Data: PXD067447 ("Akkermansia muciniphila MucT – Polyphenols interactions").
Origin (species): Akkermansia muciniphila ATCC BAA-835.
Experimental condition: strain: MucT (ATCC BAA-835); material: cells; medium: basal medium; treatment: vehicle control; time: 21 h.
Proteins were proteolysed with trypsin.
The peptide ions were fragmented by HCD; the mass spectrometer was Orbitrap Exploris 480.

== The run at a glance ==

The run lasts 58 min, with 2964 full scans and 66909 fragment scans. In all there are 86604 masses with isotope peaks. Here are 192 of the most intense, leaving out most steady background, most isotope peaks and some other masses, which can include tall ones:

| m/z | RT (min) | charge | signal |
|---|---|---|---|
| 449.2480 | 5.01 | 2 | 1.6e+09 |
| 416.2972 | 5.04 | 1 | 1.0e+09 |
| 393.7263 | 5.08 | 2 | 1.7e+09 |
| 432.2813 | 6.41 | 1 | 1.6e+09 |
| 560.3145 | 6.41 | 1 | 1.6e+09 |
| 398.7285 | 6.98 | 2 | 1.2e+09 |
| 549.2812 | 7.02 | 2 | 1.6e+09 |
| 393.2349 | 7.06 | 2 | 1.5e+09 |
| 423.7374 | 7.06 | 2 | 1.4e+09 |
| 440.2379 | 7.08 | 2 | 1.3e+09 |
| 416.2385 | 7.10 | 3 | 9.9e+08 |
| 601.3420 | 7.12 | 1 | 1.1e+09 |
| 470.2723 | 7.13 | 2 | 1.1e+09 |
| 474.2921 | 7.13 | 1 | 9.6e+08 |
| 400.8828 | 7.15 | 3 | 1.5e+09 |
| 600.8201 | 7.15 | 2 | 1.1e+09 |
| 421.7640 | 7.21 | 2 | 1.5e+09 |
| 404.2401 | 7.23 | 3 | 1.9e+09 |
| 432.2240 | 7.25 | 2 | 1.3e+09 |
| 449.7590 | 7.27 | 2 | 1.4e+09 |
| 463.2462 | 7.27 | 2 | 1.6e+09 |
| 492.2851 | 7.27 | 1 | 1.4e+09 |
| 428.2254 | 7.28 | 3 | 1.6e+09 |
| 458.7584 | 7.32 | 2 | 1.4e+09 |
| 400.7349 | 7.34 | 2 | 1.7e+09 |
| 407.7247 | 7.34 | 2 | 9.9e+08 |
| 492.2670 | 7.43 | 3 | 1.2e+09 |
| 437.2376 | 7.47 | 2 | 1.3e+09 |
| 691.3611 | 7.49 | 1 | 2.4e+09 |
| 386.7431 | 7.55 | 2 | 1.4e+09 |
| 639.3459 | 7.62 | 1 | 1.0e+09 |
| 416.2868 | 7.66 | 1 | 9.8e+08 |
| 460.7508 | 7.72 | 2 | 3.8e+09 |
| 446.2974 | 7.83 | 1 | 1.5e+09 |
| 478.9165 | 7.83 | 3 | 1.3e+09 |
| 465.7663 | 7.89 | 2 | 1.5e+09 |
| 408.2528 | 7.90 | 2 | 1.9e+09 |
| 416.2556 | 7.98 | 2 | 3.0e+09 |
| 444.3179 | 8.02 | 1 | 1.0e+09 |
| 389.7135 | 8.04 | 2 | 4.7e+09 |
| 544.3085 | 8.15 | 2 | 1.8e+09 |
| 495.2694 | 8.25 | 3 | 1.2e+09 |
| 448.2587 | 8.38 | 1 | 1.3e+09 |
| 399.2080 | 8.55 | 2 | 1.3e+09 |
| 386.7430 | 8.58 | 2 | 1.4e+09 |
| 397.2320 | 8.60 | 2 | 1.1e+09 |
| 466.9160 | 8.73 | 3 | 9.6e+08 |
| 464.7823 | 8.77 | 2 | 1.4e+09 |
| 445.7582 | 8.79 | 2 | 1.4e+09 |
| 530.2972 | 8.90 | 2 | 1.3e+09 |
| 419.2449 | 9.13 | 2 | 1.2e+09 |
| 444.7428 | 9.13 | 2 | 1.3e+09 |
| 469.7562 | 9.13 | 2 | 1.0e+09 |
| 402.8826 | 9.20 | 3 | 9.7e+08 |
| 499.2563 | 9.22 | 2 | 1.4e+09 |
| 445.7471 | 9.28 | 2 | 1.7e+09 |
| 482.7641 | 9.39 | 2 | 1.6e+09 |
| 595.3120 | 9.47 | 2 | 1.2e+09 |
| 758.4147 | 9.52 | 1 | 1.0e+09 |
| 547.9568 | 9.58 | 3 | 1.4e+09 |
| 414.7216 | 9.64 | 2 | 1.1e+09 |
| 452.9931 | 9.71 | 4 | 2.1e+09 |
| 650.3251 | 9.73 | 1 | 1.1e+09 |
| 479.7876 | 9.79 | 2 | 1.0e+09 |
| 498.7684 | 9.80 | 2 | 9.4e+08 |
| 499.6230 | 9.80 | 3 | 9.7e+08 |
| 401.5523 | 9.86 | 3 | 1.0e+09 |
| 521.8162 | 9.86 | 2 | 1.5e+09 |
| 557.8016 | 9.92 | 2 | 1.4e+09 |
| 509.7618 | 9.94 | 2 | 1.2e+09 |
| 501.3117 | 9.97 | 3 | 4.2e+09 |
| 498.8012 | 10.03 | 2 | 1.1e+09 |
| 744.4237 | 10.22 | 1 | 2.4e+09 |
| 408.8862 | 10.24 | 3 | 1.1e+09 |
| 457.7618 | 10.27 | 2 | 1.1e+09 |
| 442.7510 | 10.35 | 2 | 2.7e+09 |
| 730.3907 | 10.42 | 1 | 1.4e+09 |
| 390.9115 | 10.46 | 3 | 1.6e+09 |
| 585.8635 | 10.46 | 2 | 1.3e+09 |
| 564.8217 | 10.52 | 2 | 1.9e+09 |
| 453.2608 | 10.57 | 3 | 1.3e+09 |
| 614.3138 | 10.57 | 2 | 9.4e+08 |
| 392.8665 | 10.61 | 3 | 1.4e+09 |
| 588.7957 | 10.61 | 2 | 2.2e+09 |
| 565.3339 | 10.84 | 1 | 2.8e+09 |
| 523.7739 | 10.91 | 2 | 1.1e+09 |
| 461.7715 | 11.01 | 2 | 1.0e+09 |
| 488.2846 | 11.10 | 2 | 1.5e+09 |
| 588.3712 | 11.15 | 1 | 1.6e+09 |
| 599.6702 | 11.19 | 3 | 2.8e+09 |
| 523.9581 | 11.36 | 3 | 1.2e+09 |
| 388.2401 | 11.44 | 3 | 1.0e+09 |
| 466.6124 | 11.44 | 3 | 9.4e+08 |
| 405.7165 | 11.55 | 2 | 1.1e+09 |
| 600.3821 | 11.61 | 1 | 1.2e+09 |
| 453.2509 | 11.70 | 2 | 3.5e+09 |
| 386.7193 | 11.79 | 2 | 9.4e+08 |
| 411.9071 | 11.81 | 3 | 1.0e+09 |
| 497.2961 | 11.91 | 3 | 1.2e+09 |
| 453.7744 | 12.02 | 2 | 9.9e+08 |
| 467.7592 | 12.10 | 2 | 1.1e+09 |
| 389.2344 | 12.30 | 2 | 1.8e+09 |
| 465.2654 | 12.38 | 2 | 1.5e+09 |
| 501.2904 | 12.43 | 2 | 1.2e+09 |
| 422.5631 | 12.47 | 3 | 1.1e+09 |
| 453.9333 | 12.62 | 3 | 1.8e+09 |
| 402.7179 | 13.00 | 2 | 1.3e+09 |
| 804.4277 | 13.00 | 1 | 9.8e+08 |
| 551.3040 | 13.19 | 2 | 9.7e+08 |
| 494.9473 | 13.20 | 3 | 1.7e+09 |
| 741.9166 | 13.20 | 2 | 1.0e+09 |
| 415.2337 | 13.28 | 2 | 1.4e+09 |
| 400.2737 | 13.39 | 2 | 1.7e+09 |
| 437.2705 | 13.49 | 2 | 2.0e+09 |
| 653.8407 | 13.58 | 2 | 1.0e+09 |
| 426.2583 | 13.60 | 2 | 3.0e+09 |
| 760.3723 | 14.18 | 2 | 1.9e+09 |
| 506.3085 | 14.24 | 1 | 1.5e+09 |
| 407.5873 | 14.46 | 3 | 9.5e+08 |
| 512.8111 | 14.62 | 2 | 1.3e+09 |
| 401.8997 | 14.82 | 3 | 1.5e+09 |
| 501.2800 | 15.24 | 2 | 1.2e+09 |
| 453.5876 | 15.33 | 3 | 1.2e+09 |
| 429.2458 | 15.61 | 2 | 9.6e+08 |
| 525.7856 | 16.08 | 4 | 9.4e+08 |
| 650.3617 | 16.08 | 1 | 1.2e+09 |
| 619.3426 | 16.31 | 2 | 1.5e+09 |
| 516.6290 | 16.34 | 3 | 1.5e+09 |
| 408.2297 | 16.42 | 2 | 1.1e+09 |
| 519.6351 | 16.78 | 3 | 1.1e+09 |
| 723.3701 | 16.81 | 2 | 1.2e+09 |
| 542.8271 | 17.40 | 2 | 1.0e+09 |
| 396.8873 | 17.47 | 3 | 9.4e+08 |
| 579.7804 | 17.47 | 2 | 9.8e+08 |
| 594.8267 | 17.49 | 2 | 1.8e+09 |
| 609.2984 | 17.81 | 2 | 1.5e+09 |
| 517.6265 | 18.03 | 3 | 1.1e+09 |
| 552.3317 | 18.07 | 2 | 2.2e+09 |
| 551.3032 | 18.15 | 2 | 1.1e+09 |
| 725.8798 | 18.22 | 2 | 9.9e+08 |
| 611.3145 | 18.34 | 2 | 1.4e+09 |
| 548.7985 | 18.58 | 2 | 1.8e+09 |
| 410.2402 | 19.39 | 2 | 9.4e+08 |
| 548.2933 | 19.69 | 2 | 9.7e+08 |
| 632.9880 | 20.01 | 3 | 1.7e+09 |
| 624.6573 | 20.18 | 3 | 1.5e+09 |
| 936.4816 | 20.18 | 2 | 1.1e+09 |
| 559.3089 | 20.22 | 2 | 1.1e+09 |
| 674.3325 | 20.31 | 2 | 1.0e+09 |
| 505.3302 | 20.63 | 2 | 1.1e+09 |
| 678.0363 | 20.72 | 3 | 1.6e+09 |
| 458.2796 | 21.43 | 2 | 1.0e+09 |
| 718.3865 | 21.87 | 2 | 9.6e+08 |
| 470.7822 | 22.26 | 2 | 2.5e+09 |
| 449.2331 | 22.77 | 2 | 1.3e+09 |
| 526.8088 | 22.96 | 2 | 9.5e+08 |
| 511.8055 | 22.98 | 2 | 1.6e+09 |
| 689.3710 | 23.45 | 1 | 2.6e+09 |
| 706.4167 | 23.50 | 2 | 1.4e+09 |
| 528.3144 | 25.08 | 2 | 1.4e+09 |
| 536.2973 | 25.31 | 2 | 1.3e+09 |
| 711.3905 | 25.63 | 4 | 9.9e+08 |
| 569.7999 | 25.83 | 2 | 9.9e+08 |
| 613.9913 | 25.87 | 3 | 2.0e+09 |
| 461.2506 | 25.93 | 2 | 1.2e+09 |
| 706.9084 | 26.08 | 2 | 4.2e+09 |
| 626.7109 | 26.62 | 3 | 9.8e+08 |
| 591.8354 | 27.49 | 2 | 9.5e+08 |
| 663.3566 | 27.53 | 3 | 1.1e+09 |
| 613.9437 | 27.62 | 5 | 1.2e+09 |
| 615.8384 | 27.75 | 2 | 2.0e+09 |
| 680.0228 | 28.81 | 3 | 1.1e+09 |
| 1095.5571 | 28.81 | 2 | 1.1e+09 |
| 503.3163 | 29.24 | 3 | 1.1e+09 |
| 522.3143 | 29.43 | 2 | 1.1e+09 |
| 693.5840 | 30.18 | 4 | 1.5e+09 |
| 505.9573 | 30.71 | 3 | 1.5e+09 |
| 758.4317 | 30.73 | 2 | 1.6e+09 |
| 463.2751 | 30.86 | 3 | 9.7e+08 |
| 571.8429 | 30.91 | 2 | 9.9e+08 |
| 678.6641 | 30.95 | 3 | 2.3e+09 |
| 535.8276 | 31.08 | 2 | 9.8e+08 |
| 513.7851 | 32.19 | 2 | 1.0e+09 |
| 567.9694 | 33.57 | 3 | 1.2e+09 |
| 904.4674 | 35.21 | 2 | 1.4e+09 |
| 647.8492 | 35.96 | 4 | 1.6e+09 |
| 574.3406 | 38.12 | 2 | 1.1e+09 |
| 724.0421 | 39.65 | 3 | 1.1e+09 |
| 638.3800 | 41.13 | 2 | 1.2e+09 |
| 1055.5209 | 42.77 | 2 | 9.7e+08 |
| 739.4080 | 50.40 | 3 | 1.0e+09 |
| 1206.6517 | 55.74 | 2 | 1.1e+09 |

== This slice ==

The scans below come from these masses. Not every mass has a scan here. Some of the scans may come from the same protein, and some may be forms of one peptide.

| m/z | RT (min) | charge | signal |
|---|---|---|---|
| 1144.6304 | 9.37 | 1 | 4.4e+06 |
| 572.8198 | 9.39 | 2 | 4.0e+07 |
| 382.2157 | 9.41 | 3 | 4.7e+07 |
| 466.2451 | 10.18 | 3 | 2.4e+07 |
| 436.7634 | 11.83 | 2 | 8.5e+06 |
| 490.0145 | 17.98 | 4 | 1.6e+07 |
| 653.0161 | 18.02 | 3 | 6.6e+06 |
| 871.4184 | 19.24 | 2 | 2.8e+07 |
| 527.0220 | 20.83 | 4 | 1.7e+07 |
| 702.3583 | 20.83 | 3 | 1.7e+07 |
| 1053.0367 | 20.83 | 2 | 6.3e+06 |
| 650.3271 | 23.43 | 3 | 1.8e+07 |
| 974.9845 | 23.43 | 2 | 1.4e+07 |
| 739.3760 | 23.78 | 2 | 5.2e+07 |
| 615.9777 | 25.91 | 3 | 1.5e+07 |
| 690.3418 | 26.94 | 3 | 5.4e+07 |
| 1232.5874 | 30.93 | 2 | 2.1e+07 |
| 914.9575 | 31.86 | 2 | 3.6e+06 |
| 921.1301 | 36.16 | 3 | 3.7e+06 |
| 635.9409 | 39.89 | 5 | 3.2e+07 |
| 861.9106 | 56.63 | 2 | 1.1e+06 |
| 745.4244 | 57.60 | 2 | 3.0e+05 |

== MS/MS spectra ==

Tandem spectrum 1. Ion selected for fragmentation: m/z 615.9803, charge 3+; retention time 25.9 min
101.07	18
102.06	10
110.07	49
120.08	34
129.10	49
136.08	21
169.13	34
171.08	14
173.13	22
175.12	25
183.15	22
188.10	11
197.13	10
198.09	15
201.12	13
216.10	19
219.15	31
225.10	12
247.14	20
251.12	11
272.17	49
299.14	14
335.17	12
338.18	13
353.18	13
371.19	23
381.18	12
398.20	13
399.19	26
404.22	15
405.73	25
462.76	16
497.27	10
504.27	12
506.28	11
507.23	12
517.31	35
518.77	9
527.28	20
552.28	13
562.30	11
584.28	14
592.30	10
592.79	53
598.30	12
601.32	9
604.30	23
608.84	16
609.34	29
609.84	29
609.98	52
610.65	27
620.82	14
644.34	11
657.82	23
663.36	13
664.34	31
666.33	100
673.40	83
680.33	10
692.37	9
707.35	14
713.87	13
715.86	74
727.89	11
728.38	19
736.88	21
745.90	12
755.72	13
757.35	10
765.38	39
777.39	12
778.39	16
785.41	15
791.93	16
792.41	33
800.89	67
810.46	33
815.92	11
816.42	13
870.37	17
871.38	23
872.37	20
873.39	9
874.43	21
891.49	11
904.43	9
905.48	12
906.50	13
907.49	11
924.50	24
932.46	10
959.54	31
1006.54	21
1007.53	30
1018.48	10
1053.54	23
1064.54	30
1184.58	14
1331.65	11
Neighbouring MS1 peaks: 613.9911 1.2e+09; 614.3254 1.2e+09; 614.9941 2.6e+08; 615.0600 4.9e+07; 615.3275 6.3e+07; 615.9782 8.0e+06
Best candidate: QSTVVFMENHGVITGAR (prob. 99%)
Source protein: Class II aldolase/adducin family protein (Amuc_1829, B2UN36)
Fragment assignments: y1 (175.12), y4 (404.22), y5 (517.31), y7 (673.40), y8 (810.46), y8++ (405.73), y9 (924.50), y9++ (462.76), y10 (1053.54), y10++ (527.28), y11 (1184.58), y11++ (592.79), y12 (1331.65), y12++ (666.33), y13++ (715.86), y15++ (815.92), b2 (216.10), b15++ (800.89), y9-H2O (906.50), y11-NH3++ (584.28), y12-NH3++ (657.82), y13-NH3++ (707.35), b2-H2O (198.09), b3-H2O (299.14), b4-H2O (398.20), b4-NH3 (399.19), b5-H2O (497.27), b6-H2O (644.34), b8-H2O (904.43), a1 (101.07), a2 (188.10), prec-H2O+++ (609.98), internal-VF-CO (219.15), internal-VF (247.14), E immonium (102.06), H immonium (110.07), F immonium (120.08), y15++ isotope (816.42)
Apparently also in the isolation window: SIHSVECNVGTNPITIETGKMAR, charge 4, m/z 615.06; its peaks: b2 (201.12), b3 (338.18), y6 (663.36), b8 (870.37), y9 (1006.54)

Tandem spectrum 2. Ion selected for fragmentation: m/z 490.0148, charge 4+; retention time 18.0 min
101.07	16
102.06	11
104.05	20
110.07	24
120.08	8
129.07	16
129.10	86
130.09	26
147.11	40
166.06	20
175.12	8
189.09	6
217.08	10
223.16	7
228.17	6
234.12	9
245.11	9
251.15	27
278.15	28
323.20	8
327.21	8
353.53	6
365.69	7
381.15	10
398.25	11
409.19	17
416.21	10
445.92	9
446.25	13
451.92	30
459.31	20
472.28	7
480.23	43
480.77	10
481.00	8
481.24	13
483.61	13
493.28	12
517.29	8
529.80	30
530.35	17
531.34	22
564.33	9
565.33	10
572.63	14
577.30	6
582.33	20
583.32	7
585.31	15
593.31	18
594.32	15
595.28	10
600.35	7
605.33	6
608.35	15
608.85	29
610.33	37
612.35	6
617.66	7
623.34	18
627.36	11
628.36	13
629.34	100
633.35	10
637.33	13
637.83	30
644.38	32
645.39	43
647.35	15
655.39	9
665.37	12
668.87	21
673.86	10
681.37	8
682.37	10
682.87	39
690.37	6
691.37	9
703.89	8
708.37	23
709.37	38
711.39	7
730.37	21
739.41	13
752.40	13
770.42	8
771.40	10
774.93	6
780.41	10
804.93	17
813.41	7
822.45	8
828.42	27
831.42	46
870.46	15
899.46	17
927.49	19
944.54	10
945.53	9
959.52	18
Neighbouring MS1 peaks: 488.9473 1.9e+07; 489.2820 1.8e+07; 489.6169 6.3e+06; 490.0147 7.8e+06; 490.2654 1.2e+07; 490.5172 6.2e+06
Best candidate: AGIRPSTSEVKTHIAMMK (prob. 99%)
Source protein: Class II aldolase/adducin family protein (Amuc_1829, B2UN36)
Fragment assignments: y1 (147.11), y2 (278.15), y3 (409.19), y4 (480.23), y5 (593.31), y6 (730.37), y6++ (365.69), y7 (831.42), y7++ (416.21), y8 (959.52), y9++ (529.80), y9+++ (353.53), y10++ (594.32), y11++ (637.83), y14++ (780.41), y15+++ (572.63), y16+++ (610.33), y17+++ (629.34), b2 (129.07), b4 (398.25), b6 (582.33), b8 (770.42), b9 (899.46), b13++ (682.87), b14++ (739.41), b14+++ (493.28), b15++ (774.93), y1-H2O (129.10), y1-NH3 (130.09), y7-H2O (813.41), y10-H2O++ (585.31), y14-H2O++ (771.40), b6-H2O (564.33), b7-H2O (665.37), b8-H2O (752.40), b12-H2O++ (605.33), b13-H2O++ (673.86), a2 (101.07), internal-ST (189.09), internal-SE (217.08), internal-HI-CO (223.16), internal-VK (228.17), internal-HI (251.15), internal-GIR (327.21), E immonium (102.06), M immonium (104.05), H immonium (110.07)

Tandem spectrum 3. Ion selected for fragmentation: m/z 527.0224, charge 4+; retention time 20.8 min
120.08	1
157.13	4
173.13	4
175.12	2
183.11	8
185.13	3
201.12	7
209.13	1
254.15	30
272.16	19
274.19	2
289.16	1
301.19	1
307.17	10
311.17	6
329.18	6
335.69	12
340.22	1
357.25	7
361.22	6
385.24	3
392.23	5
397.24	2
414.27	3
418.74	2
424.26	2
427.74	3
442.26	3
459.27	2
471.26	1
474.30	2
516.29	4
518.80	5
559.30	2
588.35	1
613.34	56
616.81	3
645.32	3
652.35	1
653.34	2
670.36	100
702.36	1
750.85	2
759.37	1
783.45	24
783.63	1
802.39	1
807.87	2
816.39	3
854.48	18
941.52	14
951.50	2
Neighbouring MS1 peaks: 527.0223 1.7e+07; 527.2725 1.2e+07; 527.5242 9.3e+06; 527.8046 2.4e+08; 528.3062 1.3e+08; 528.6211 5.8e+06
Best candidate: RLWNREYVDGNGGNISVR (prob. 90%)
Source protein: Class II aldolase/adducin family protein (Amuc_1829, B2UN36)
Fragment assignments: y1 (175.12), y2 (274.19), y3 (361.22), y4 (474.30), y5 (588.35), b8++ (559.30), b9++ (616.81), b10++ (645.32), b13++ (759.37), b14++ (816.39), b13-NH3++ (750.85), b14-NH3++ (807.87), prec+++ (702.36)
Apparently also in the isolation window: LSALGPGGLNR, charge 2, m/z 527.80; its peaks: b2 (201.12), b3 (272.16), y2 (289.16), b4 (385.24), b5 (442.26), y4 (459.27), y5 (516.29), y6 (613.34), y7 (670.36), y8 (783.45), y9 (854.48), y10 (941.52)

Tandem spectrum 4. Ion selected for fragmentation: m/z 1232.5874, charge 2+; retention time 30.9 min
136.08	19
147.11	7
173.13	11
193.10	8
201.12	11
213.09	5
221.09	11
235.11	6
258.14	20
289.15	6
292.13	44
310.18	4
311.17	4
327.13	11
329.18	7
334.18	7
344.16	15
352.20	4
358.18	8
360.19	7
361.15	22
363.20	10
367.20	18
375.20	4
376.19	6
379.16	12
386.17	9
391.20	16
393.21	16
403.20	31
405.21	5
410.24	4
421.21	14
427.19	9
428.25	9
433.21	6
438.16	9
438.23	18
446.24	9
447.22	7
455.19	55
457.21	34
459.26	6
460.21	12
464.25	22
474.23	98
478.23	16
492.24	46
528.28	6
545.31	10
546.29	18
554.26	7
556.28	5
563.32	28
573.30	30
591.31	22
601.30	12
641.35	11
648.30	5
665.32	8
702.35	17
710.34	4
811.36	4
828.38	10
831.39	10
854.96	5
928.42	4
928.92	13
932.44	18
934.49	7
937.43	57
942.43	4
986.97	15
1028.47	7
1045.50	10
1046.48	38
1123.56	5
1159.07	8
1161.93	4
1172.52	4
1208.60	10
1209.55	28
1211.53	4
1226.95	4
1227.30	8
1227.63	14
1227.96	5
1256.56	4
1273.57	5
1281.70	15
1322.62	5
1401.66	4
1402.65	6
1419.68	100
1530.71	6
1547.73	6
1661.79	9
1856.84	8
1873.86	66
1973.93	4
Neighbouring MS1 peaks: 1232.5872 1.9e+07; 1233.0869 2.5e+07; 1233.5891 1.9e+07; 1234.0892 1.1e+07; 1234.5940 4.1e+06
Best candidate: SIGYAVPDNQPLYNTETYAGYK (prob. 99%)
Source protein: Class II aldolase/adducin family protein (Amuc_1829, B2UN36)
Fragment assignments: y1 (147.11), y2 (310.18), y3 (367.20), y4 (438.23), y5 (601.30), y6 (702.35), y7 (831.39), y8 (932.44), y9 (1046.48), y10 (1209.55), y11 (1322.62), y12 (1419.68), y12++ (710.34), y13 (1547.73), y14 (1661.79), y16 (1873.86), y16++ (937.43), y17++ (986.97), b2 (201.12), b3 (258.14), b4 (421.21), b5 (492.24), b6 (591.31), b10 (1045.50), y12-NH3 (1402.65), y13-NH3 (1530.71), y16-NH3 (1856.84), y16-H2O++ (928.42), y16-NH3++ (928.92), b4-H2O (403.20), b5-H2O (474.23), b6-H2O (573.30), b10-NH3 (1028.47), b13-NH3 (1401.66), a2 (173.13), a4 (393.21), a5 (464.25), a6 (563.32), internal-GY-CO (193.10), internal-PD (213.09), internal-GY (221.09), internal-YA (235.11), internal-GYA (292.13), internal-PDN (327.13), internal-IGY (334.18), internal-YNT-H2O (361.15), internal-YNT (379.16), internal-LYN (391.20), internal-IGYA (405.21), internal-PDNQ (455.19), internal-PDNQPL (665.32), Y immonium (136.08)

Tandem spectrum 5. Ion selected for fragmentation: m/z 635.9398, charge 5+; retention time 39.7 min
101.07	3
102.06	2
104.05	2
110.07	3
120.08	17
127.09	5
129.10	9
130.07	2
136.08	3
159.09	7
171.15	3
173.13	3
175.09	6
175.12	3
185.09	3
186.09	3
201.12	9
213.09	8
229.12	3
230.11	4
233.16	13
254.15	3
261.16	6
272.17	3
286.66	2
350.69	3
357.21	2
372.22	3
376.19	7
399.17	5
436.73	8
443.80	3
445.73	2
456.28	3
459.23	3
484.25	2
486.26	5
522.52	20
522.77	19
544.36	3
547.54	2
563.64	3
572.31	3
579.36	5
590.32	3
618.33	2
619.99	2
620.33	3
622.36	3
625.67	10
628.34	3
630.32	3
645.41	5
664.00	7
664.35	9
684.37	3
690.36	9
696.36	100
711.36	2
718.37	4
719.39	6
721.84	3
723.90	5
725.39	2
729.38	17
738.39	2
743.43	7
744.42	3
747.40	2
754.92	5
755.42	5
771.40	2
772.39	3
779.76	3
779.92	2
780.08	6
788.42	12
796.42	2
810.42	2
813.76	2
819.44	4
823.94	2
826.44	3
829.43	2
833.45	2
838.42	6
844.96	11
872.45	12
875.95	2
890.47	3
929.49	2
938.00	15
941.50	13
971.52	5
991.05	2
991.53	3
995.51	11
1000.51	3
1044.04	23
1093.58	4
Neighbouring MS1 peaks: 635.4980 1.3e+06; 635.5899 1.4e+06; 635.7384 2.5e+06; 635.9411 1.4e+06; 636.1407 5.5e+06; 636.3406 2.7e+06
Best candidate: no peptide assigned

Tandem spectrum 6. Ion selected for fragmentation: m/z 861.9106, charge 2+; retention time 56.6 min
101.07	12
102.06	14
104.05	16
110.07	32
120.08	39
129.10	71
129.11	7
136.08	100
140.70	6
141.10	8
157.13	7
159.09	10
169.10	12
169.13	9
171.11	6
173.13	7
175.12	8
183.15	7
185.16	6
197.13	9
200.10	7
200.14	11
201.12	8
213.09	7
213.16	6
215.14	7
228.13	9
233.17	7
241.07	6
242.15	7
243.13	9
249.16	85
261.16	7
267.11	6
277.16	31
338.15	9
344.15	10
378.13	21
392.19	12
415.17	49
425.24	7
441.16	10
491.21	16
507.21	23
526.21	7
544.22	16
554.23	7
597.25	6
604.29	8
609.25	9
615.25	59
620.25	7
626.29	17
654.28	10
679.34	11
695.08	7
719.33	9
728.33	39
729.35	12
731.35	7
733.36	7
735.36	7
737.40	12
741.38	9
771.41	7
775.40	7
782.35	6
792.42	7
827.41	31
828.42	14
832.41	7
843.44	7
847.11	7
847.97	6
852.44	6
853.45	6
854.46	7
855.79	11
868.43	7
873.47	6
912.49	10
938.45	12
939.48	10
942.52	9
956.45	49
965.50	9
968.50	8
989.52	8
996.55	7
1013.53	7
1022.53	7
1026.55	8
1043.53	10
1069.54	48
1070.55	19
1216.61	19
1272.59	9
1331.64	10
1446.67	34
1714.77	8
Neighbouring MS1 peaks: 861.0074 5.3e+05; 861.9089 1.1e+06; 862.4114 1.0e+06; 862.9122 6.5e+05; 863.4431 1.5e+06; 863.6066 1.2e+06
Best candidate: YLDDFLEVIAEHCGV (prob. 99%)
Source protein: ATP-dependent DNA helicase RecQ (Amuc_1710, B2UMH2)
Fragment assignments: y4 (415.17), y5 (544.22), y6 (615.25), y7 (728.33), y8 (827.41), y9 (956.45), y10 (1069.54), y11 (1216.61), y12 (1331.64), y13 (1446.67), b2 (277.16), b3 (392.19), b4 (507.21), b5 (654.28), y5-H2O (526.21), y6-H2O (597.25), y9-H2O (938.45), a2 (249.16), a5 (626.29), internal-VI-CO (185.16), internal-VI (213.16), internal-LE-CO (215.14), internal-HC (241.07), internal-LE (243.13), internal-EH (267.11), internal-AEH (338.15), internal-LDD (344.15), internal-DDF (378.13), internal-AEHC (441.16), internal-LDDF (491.21), E immonium (102.06), H immonium (110.07), F immonium (120.08), Y immonium (136.08)

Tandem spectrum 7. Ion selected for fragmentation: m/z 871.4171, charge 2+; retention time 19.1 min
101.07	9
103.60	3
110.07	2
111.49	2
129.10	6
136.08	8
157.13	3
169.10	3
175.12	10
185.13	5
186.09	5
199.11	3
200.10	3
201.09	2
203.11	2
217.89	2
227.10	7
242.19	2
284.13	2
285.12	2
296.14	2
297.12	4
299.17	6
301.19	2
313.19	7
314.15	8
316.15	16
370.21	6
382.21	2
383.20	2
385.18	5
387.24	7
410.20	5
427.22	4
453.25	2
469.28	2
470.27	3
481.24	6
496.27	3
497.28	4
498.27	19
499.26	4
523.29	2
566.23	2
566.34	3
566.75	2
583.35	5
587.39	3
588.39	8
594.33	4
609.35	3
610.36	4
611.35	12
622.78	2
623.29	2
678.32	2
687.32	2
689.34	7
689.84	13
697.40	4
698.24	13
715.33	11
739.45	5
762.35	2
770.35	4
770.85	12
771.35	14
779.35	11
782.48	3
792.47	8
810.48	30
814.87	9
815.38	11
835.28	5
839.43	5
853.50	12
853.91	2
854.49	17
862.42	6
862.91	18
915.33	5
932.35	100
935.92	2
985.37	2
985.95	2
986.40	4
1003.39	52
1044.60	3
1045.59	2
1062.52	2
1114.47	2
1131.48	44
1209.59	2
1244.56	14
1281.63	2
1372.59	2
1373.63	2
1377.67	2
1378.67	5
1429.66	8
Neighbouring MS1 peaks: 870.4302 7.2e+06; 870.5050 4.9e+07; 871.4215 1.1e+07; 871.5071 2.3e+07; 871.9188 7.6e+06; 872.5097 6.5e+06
Best candidate: none found

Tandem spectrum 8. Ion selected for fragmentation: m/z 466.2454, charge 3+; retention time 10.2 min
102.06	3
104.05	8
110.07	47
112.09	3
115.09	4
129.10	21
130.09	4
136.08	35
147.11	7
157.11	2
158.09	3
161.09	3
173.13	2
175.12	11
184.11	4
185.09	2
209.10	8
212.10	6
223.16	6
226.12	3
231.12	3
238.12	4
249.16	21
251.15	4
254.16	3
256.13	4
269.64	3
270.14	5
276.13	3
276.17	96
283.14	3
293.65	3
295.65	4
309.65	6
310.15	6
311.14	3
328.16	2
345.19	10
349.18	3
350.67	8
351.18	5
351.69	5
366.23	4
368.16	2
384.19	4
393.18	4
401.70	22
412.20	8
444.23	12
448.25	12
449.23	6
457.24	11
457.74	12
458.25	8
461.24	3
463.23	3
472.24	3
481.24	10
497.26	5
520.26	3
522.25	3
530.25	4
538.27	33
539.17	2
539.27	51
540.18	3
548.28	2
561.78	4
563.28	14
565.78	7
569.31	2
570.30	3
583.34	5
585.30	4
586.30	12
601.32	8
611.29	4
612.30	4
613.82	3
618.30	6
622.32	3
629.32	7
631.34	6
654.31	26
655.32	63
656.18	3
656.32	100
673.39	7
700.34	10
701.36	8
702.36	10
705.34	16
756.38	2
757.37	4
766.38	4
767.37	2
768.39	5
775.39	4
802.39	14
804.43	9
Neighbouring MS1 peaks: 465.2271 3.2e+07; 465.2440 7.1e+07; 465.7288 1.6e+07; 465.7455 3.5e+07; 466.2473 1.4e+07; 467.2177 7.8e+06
Best candidate: RGAMNVHGIGEQK (prob. 90%)
Source protein: ATP-dependent DNA helicase RecQ (Amuc_1710, B2UMH2)
Fragment assignments: y1 (147.11), y4 (461.24), y4++ (231.12), y6 (631.34), y7 (768.39), b5 (530.25), b6 (629.32), b7 (766.38), b8++ (412.20), b10++ (497.26), b11++ (561.78), y1-H2O (129.10), y1-NH3 (130.09), a6 (601.32), E immonium (102.06), M immonium (104.05), H immonium (110.07), R-NH3 immonium (112.09)

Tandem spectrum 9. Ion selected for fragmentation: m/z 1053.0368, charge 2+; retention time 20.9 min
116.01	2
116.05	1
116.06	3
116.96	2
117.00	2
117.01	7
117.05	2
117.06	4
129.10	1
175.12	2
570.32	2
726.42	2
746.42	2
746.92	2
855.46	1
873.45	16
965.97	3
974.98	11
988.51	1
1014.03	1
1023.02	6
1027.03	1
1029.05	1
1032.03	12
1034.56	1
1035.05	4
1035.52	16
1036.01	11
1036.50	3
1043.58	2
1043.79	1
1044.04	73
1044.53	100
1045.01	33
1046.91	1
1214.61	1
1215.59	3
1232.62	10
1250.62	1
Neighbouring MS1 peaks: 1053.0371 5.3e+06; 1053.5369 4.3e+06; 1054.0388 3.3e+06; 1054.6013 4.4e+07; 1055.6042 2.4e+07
Best candidate: RLWNREYVDGNGGNISVR (prob. 90%)
Source protein: Class II aldolase/adducin family protein (Amuc_1829, B2UN36)
Fragment assignments: y1 (175.12), y9 (873.45), y12 (1250.62), y17++ (974.98), b4 (570.32), b5 (726.42), b6 (855.46), b9 (1232.62), b17++ (965.97), b9-H2O (1214.61), b9-NH3 (1215.59), prec-H2O++ (1044.04), prec-NH3++ (1044.53)

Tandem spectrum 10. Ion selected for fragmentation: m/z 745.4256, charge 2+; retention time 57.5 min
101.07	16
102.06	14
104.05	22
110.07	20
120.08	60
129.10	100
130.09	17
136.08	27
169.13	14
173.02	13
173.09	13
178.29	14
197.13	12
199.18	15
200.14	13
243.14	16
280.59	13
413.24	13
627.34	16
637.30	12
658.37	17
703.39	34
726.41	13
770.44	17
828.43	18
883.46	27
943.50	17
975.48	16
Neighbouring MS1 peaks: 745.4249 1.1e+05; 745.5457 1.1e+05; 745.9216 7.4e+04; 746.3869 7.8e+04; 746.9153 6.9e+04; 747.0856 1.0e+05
Best candidate: unidentified

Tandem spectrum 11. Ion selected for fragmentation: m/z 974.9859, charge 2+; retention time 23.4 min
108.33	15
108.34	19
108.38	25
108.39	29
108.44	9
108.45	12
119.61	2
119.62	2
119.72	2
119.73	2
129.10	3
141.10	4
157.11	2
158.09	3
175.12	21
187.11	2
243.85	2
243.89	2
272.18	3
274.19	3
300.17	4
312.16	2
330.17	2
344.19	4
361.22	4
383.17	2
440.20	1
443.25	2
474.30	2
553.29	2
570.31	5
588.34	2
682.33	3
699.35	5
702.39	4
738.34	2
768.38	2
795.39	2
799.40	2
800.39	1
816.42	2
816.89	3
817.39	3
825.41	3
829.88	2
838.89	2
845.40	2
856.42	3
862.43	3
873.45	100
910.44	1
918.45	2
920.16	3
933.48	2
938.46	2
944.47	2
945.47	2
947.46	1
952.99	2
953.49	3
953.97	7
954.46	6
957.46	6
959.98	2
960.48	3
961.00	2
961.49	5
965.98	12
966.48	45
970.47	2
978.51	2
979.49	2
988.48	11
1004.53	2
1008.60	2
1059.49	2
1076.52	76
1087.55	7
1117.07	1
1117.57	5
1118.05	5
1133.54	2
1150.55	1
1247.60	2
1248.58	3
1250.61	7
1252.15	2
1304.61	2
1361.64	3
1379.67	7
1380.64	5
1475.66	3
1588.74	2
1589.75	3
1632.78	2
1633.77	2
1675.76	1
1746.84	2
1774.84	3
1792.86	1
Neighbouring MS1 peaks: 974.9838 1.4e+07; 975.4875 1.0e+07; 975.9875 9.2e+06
Against scan 9, this peptide measures about 156.10 Da lighter. Shared peaks include scan 9's y1, y9 and y12. Shifted by that mass: scan 9's b5 to 570.31 (b4 here), b6 to 699.35 (b5 here), b9 to 1076.52 (b8 here).
Best candidate: LWNREYVDGNGGNISVR (prob. 99%)
Source protein: Class II aldolase/adducin family protein (Amuc_1829, B2UN36)
Fragment assignments: y1 (175.12), y2 (274.19), y3 (361.22), y4 (474.30), y5 (588.34), y7 (702.39), y8 (816.42), y9 (873.45), y10 (988.48), y11 (1087.55), y12 (1250.61), y13 (1379.67), y14++ (768.38), y15++ (825.41), y16++ (918.45), b2 (300.17), b4 (570.31), b5 (699.35), b6 (862.43), b7 (961.49), b8 (1076.52), b9 (1133.54), b10 (1247.60), b11 (1304.61), b12 (1361.64), b13 (1475.66), b13++ (738.34), b14 (1588.74), b15 (1675.76), b16 (1774.84), y1-H2O (157.11), y1-NH3 (158.09), y3-NH3 (344.19), y8-NH3 (799.40), y9-NH3 (856.42), y10-H2O (970.47), y15-NH3 (1632.78), y15-NH3++ (816.89), b4-NH3 (553.29), b5-NH3 (682.33), b6-NH3 (845.40), b7-NH3 (944.47), b8-NH3 (1059.49), b15-NH3++ (829.88), a2 (272.18), prec-H2O++ (965.98), prec-NH3++ (966.48), internal-SV (187.11), y15-NH3++ isotope (817.39), b7-NH3 isotope (945.47), b14 isotope (1589.75)

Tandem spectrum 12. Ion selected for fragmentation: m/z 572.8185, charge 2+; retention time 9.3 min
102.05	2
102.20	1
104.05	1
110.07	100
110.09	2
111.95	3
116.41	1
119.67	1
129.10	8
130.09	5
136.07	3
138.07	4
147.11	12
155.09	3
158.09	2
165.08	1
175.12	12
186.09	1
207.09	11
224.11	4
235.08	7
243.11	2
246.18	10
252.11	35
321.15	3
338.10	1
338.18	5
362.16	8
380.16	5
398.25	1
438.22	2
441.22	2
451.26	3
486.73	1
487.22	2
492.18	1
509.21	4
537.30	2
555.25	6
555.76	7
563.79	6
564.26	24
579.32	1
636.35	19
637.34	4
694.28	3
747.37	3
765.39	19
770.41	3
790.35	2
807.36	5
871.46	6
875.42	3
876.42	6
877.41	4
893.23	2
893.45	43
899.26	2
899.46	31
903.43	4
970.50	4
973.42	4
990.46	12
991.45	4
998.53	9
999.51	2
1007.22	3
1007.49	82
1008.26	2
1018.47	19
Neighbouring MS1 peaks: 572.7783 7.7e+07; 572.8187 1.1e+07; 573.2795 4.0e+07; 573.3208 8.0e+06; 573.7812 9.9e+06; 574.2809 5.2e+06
Best candidate: AGIRPSTSEVK (prob. 90%)
Source protein: Class II aldolase/adducin family protein (Amuc_1829, B2UN36)
Fragment assignments: y1 (147.11), y2 (246.18), y10++ (537.30), b9 (899.46), b10 (998.53), y1-H2O (129.10), y1-NH3 (130.09), b9-H2O++ (441.22), a9 (871.46), E immonium (102.05)
Apparently also in the isolation window: HNQEGQLYR, charge 2, m/z 572.78; its peaks: y1 (175.12), b2 (252.11), y4 (579.32), y5 (636.35), y6 (765.39), y7 (893.45), y8 (1007.49)

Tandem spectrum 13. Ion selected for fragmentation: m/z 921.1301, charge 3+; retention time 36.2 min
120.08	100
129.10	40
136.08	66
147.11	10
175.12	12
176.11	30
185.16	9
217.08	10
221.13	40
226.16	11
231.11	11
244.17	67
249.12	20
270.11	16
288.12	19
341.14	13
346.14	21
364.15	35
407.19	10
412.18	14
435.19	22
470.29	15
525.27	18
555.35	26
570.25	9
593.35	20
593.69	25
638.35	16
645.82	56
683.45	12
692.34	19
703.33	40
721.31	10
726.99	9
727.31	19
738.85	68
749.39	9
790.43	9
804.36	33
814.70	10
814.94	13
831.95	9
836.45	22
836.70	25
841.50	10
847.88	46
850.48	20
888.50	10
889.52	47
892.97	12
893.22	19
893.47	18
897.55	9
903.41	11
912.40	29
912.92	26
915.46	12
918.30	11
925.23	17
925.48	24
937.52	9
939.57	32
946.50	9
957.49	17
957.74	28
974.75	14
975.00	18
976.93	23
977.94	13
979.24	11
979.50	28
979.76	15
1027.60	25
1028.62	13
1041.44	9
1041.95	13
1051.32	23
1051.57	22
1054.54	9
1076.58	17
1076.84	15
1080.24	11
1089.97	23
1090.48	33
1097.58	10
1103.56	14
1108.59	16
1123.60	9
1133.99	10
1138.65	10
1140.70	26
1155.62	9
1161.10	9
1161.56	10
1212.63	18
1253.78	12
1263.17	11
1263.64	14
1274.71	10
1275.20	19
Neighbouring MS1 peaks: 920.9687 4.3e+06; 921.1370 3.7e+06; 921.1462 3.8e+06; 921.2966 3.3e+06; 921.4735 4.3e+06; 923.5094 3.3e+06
Best candidate: unassigned

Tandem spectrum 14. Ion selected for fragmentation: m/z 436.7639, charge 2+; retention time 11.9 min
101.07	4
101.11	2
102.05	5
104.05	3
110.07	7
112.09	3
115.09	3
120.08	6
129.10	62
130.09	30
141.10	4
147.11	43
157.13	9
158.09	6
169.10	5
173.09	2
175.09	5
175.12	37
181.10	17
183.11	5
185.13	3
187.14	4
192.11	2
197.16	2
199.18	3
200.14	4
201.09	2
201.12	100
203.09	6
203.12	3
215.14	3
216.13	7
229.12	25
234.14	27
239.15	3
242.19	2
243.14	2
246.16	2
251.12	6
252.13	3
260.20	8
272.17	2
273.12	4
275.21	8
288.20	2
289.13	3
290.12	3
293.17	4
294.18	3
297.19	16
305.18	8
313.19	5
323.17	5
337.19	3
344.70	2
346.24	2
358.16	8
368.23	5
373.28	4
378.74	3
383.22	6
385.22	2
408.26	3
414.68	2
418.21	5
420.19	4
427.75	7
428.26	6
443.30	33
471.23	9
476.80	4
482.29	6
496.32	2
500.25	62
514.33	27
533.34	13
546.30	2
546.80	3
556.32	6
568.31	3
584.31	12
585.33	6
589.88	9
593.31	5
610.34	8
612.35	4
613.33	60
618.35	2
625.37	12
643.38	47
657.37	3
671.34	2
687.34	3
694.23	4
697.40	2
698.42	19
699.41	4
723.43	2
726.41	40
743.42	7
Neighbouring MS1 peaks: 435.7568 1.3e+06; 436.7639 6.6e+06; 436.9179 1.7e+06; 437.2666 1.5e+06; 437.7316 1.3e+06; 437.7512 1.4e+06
Best candidate: VREDILK (prob. 75%); else RVDELLK (prob. 15%)
The evidence is split between these peptides.
Source protein: ATP-dependent DNA helicase RecQ (Amuc_1710, B2UMH2), if the peptide is right
Fragment assignments for the first candidate: y1 (147.11), y2 (260.20), y3 (373.28), b4 (500.25), b5 (613.33), b6 (726.41), y1-H2O (129.10), y1-NH3 (130.09), y2-H2O (242.19), b2-NH3 (239.15), a6 (698.42), K immonium (101.11), E immonium (102.05), R-NH3 immonium (112.09)

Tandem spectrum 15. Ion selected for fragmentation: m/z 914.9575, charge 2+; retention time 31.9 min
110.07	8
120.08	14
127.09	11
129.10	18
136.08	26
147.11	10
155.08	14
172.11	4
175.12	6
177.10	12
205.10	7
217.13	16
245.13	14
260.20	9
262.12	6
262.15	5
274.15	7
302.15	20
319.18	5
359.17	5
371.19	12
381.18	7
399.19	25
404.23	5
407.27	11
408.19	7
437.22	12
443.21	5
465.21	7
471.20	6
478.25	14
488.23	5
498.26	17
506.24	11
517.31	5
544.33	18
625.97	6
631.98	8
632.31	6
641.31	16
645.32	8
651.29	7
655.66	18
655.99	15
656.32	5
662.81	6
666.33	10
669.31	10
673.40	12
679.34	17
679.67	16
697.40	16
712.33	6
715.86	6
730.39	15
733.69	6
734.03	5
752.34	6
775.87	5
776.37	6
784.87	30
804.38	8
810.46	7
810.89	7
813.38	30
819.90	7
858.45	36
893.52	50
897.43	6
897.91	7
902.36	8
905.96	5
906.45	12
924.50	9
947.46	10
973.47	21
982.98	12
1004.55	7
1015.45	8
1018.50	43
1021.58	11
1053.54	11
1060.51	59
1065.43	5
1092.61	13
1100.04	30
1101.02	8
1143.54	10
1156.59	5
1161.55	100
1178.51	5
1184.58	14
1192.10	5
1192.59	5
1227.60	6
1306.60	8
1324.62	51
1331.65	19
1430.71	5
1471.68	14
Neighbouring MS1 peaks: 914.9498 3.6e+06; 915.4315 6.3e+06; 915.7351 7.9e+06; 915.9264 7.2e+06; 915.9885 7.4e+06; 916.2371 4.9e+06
Against scan 1, the neutral mass is about 17.02 Da lighter. Recurring here: that scan's y7, y8, y9, y10, y11, y12, y12++ and y13++.
Best candidate: (pyro)-QSTVVFMENHGVITGAR (prob. 99%)
Source protein: Class II aldolase/adducin family protein (Amuc_1829, B2UN36)
Fragment assignments: y1 (175.12), y4 (404.23), y5 (517.31), y7 (673.40), y8 (810.46), y9 (924.50), y10 (1053.54), y11 (1184.58), y12 (1331.65), y12++ (666.33), y13 (1430.71), y13++ (715.86), b4 (399.19), b5 (498.26), b6 (645.32), b7 (776.37), b4-H2O (381.18), a4 (371.19), H immonium (110.07), F immonium (120.08)

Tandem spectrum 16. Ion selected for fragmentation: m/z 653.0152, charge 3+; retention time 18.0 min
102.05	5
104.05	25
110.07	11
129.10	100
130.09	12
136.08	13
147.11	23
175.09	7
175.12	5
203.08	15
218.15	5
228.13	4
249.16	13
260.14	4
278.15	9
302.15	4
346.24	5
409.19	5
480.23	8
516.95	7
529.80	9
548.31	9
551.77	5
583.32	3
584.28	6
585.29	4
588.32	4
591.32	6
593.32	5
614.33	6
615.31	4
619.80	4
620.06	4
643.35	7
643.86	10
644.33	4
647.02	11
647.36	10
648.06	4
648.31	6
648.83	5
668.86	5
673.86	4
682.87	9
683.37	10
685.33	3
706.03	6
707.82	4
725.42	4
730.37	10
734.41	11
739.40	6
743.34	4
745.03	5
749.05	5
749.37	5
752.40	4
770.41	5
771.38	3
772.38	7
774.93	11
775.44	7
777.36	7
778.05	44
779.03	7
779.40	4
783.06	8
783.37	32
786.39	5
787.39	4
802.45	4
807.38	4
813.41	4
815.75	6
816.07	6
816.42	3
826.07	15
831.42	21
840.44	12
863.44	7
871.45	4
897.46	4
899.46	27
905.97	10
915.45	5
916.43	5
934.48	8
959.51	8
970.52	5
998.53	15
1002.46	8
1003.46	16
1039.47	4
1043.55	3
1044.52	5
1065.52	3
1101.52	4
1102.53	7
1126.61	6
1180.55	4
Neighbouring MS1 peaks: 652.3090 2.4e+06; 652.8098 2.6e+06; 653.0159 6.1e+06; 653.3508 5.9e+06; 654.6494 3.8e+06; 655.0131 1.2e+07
Same neutral mass as scan 2, at another charge and at about the same time. Shared peaks include that scan's y2, y3, y4, y5, y6, y7, y8 and y9++.
Best candidate: AGIRPSTSEVKTHIAMMK (prob. 99%)
Source protein: Class II aldolase/adducin family protein (Amuc_1829, B2UN36)
Fragment assignments: y1 (147.11), y2 (278.15), y3 (409.19), y4 (480.23), y5 (593.32), y6 (730.37), y7 (831.42), y8 (959.51), y9++ (529.80), b7 (683.37), b8 (770.41), b9 (899.46), b10 (998.53), b11 (1126.61), b12++ (614.33), b13++ (682.87), b14++ (739.40), b15++ (774.93), b16++ (840.44), b17++ (905.97), y1-H2O (129.10), y1-NH3 (130.09), y2-H2O (260.14), y7-H2O (813.41), y14-H2O++ (771.38), b8-H2O (752.40), b13-H2O++ (673.86), b17-NH3++ (897.46), prec-H2O+++ (647.02), E immonium (102.05), M immonium (104.05), H immonium (110.07)

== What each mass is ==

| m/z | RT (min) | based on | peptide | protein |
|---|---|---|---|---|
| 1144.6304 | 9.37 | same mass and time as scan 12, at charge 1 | AGIRPSTSEVK | Class II aldolase/adducin family protein (B2UN36) |
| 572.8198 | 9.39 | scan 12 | AGIRPSTSEVK | Class II aldolase/adducin family protein (B2UN36) |
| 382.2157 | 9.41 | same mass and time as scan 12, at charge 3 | AGIRPSTSEVK | Class II aldolase/adducin family protein (B2UN36) |
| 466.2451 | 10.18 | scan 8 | RGAMNVHGIGEQK | ATP-dependent DNA helicase RecQ (B2UMH2) |
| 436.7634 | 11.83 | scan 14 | VREDILK (uncertain) | ATP-dependent DNA helicase RecQ (B2UMH2), if the peptide is right |
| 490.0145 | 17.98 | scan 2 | AGIRPSTSEVKTHIAMMK | Class II aldolase/adducin family protein (B2UN36) |
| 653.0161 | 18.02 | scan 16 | AGIRPSTSEVKTHIAMMK | Class II aldolase/adducin family protein (B2UN36) |
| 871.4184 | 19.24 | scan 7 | unassigned | - |
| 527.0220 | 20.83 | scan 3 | RLWNREYVDGNGGNISVR | Class II aldolase/adducin family protein (B2UN36) |
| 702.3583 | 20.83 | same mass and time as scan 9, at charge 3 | RLWNREYVDGNGGNISVR | Class II aldolase/adducin family protein (B2UN36) |
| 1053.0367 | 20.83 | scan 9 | RLWNREYVDGNGGNISVR | Class II aldolase/adducin family protein (B2UN36) |
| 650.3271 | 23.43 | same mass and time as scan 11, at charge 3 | LWNREYVDGNGGNISVR | Class II aldolase/adducin family protein (B2UN36) |
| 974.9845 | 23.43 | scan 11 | LWNREYVDGNGGNISVR | Class II aldolase/adducin family protein (B2UN36) |
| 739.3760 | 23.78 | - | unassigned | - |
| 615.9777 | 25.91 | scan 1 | QSTVVFMENHGVITGAR | Class II aldolase/adducin family protein (B2UN36) |
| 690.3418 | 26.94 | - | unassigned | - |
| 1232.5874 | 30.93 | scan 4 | SIGYAVPDNQPLYNTETYAGYK | Class II aldolase/adducin family protein (B2UN36) |
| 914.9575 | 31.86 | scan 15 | (pyro)-QSTVVFMENHGVITGAR | Class II aldolase/adducin family protein (B2UN36) |
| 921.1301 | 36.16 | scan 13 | unassigned | - |
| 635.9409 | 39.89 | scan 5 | unassigned | - |
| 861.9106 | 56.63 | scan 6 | YLDDFLEVIAEHCGV | ATP-dependent DNA helicase RecQ (B2UMH2) |
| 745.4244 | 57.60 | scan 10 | unassigned | - |

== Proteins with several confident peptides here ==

- Scans 1, 2, 3, 4, 9, 11, 12, 15 and 16: 6 peptides of Class II aldolase/adducin family protein (Amuc_1829, B2UN36). These scans cover residues 51-68, 102-119, 182-198 and 244-265 of its 271 residues.
- Scans 6 and 8: 2 peptides of ATP-dependent DNA helicase RecQ (Amuc_1710, B2UMH2). These scans cover residues 686-698 and 702-716 of its 716 residues. Scan 14 may belong here too.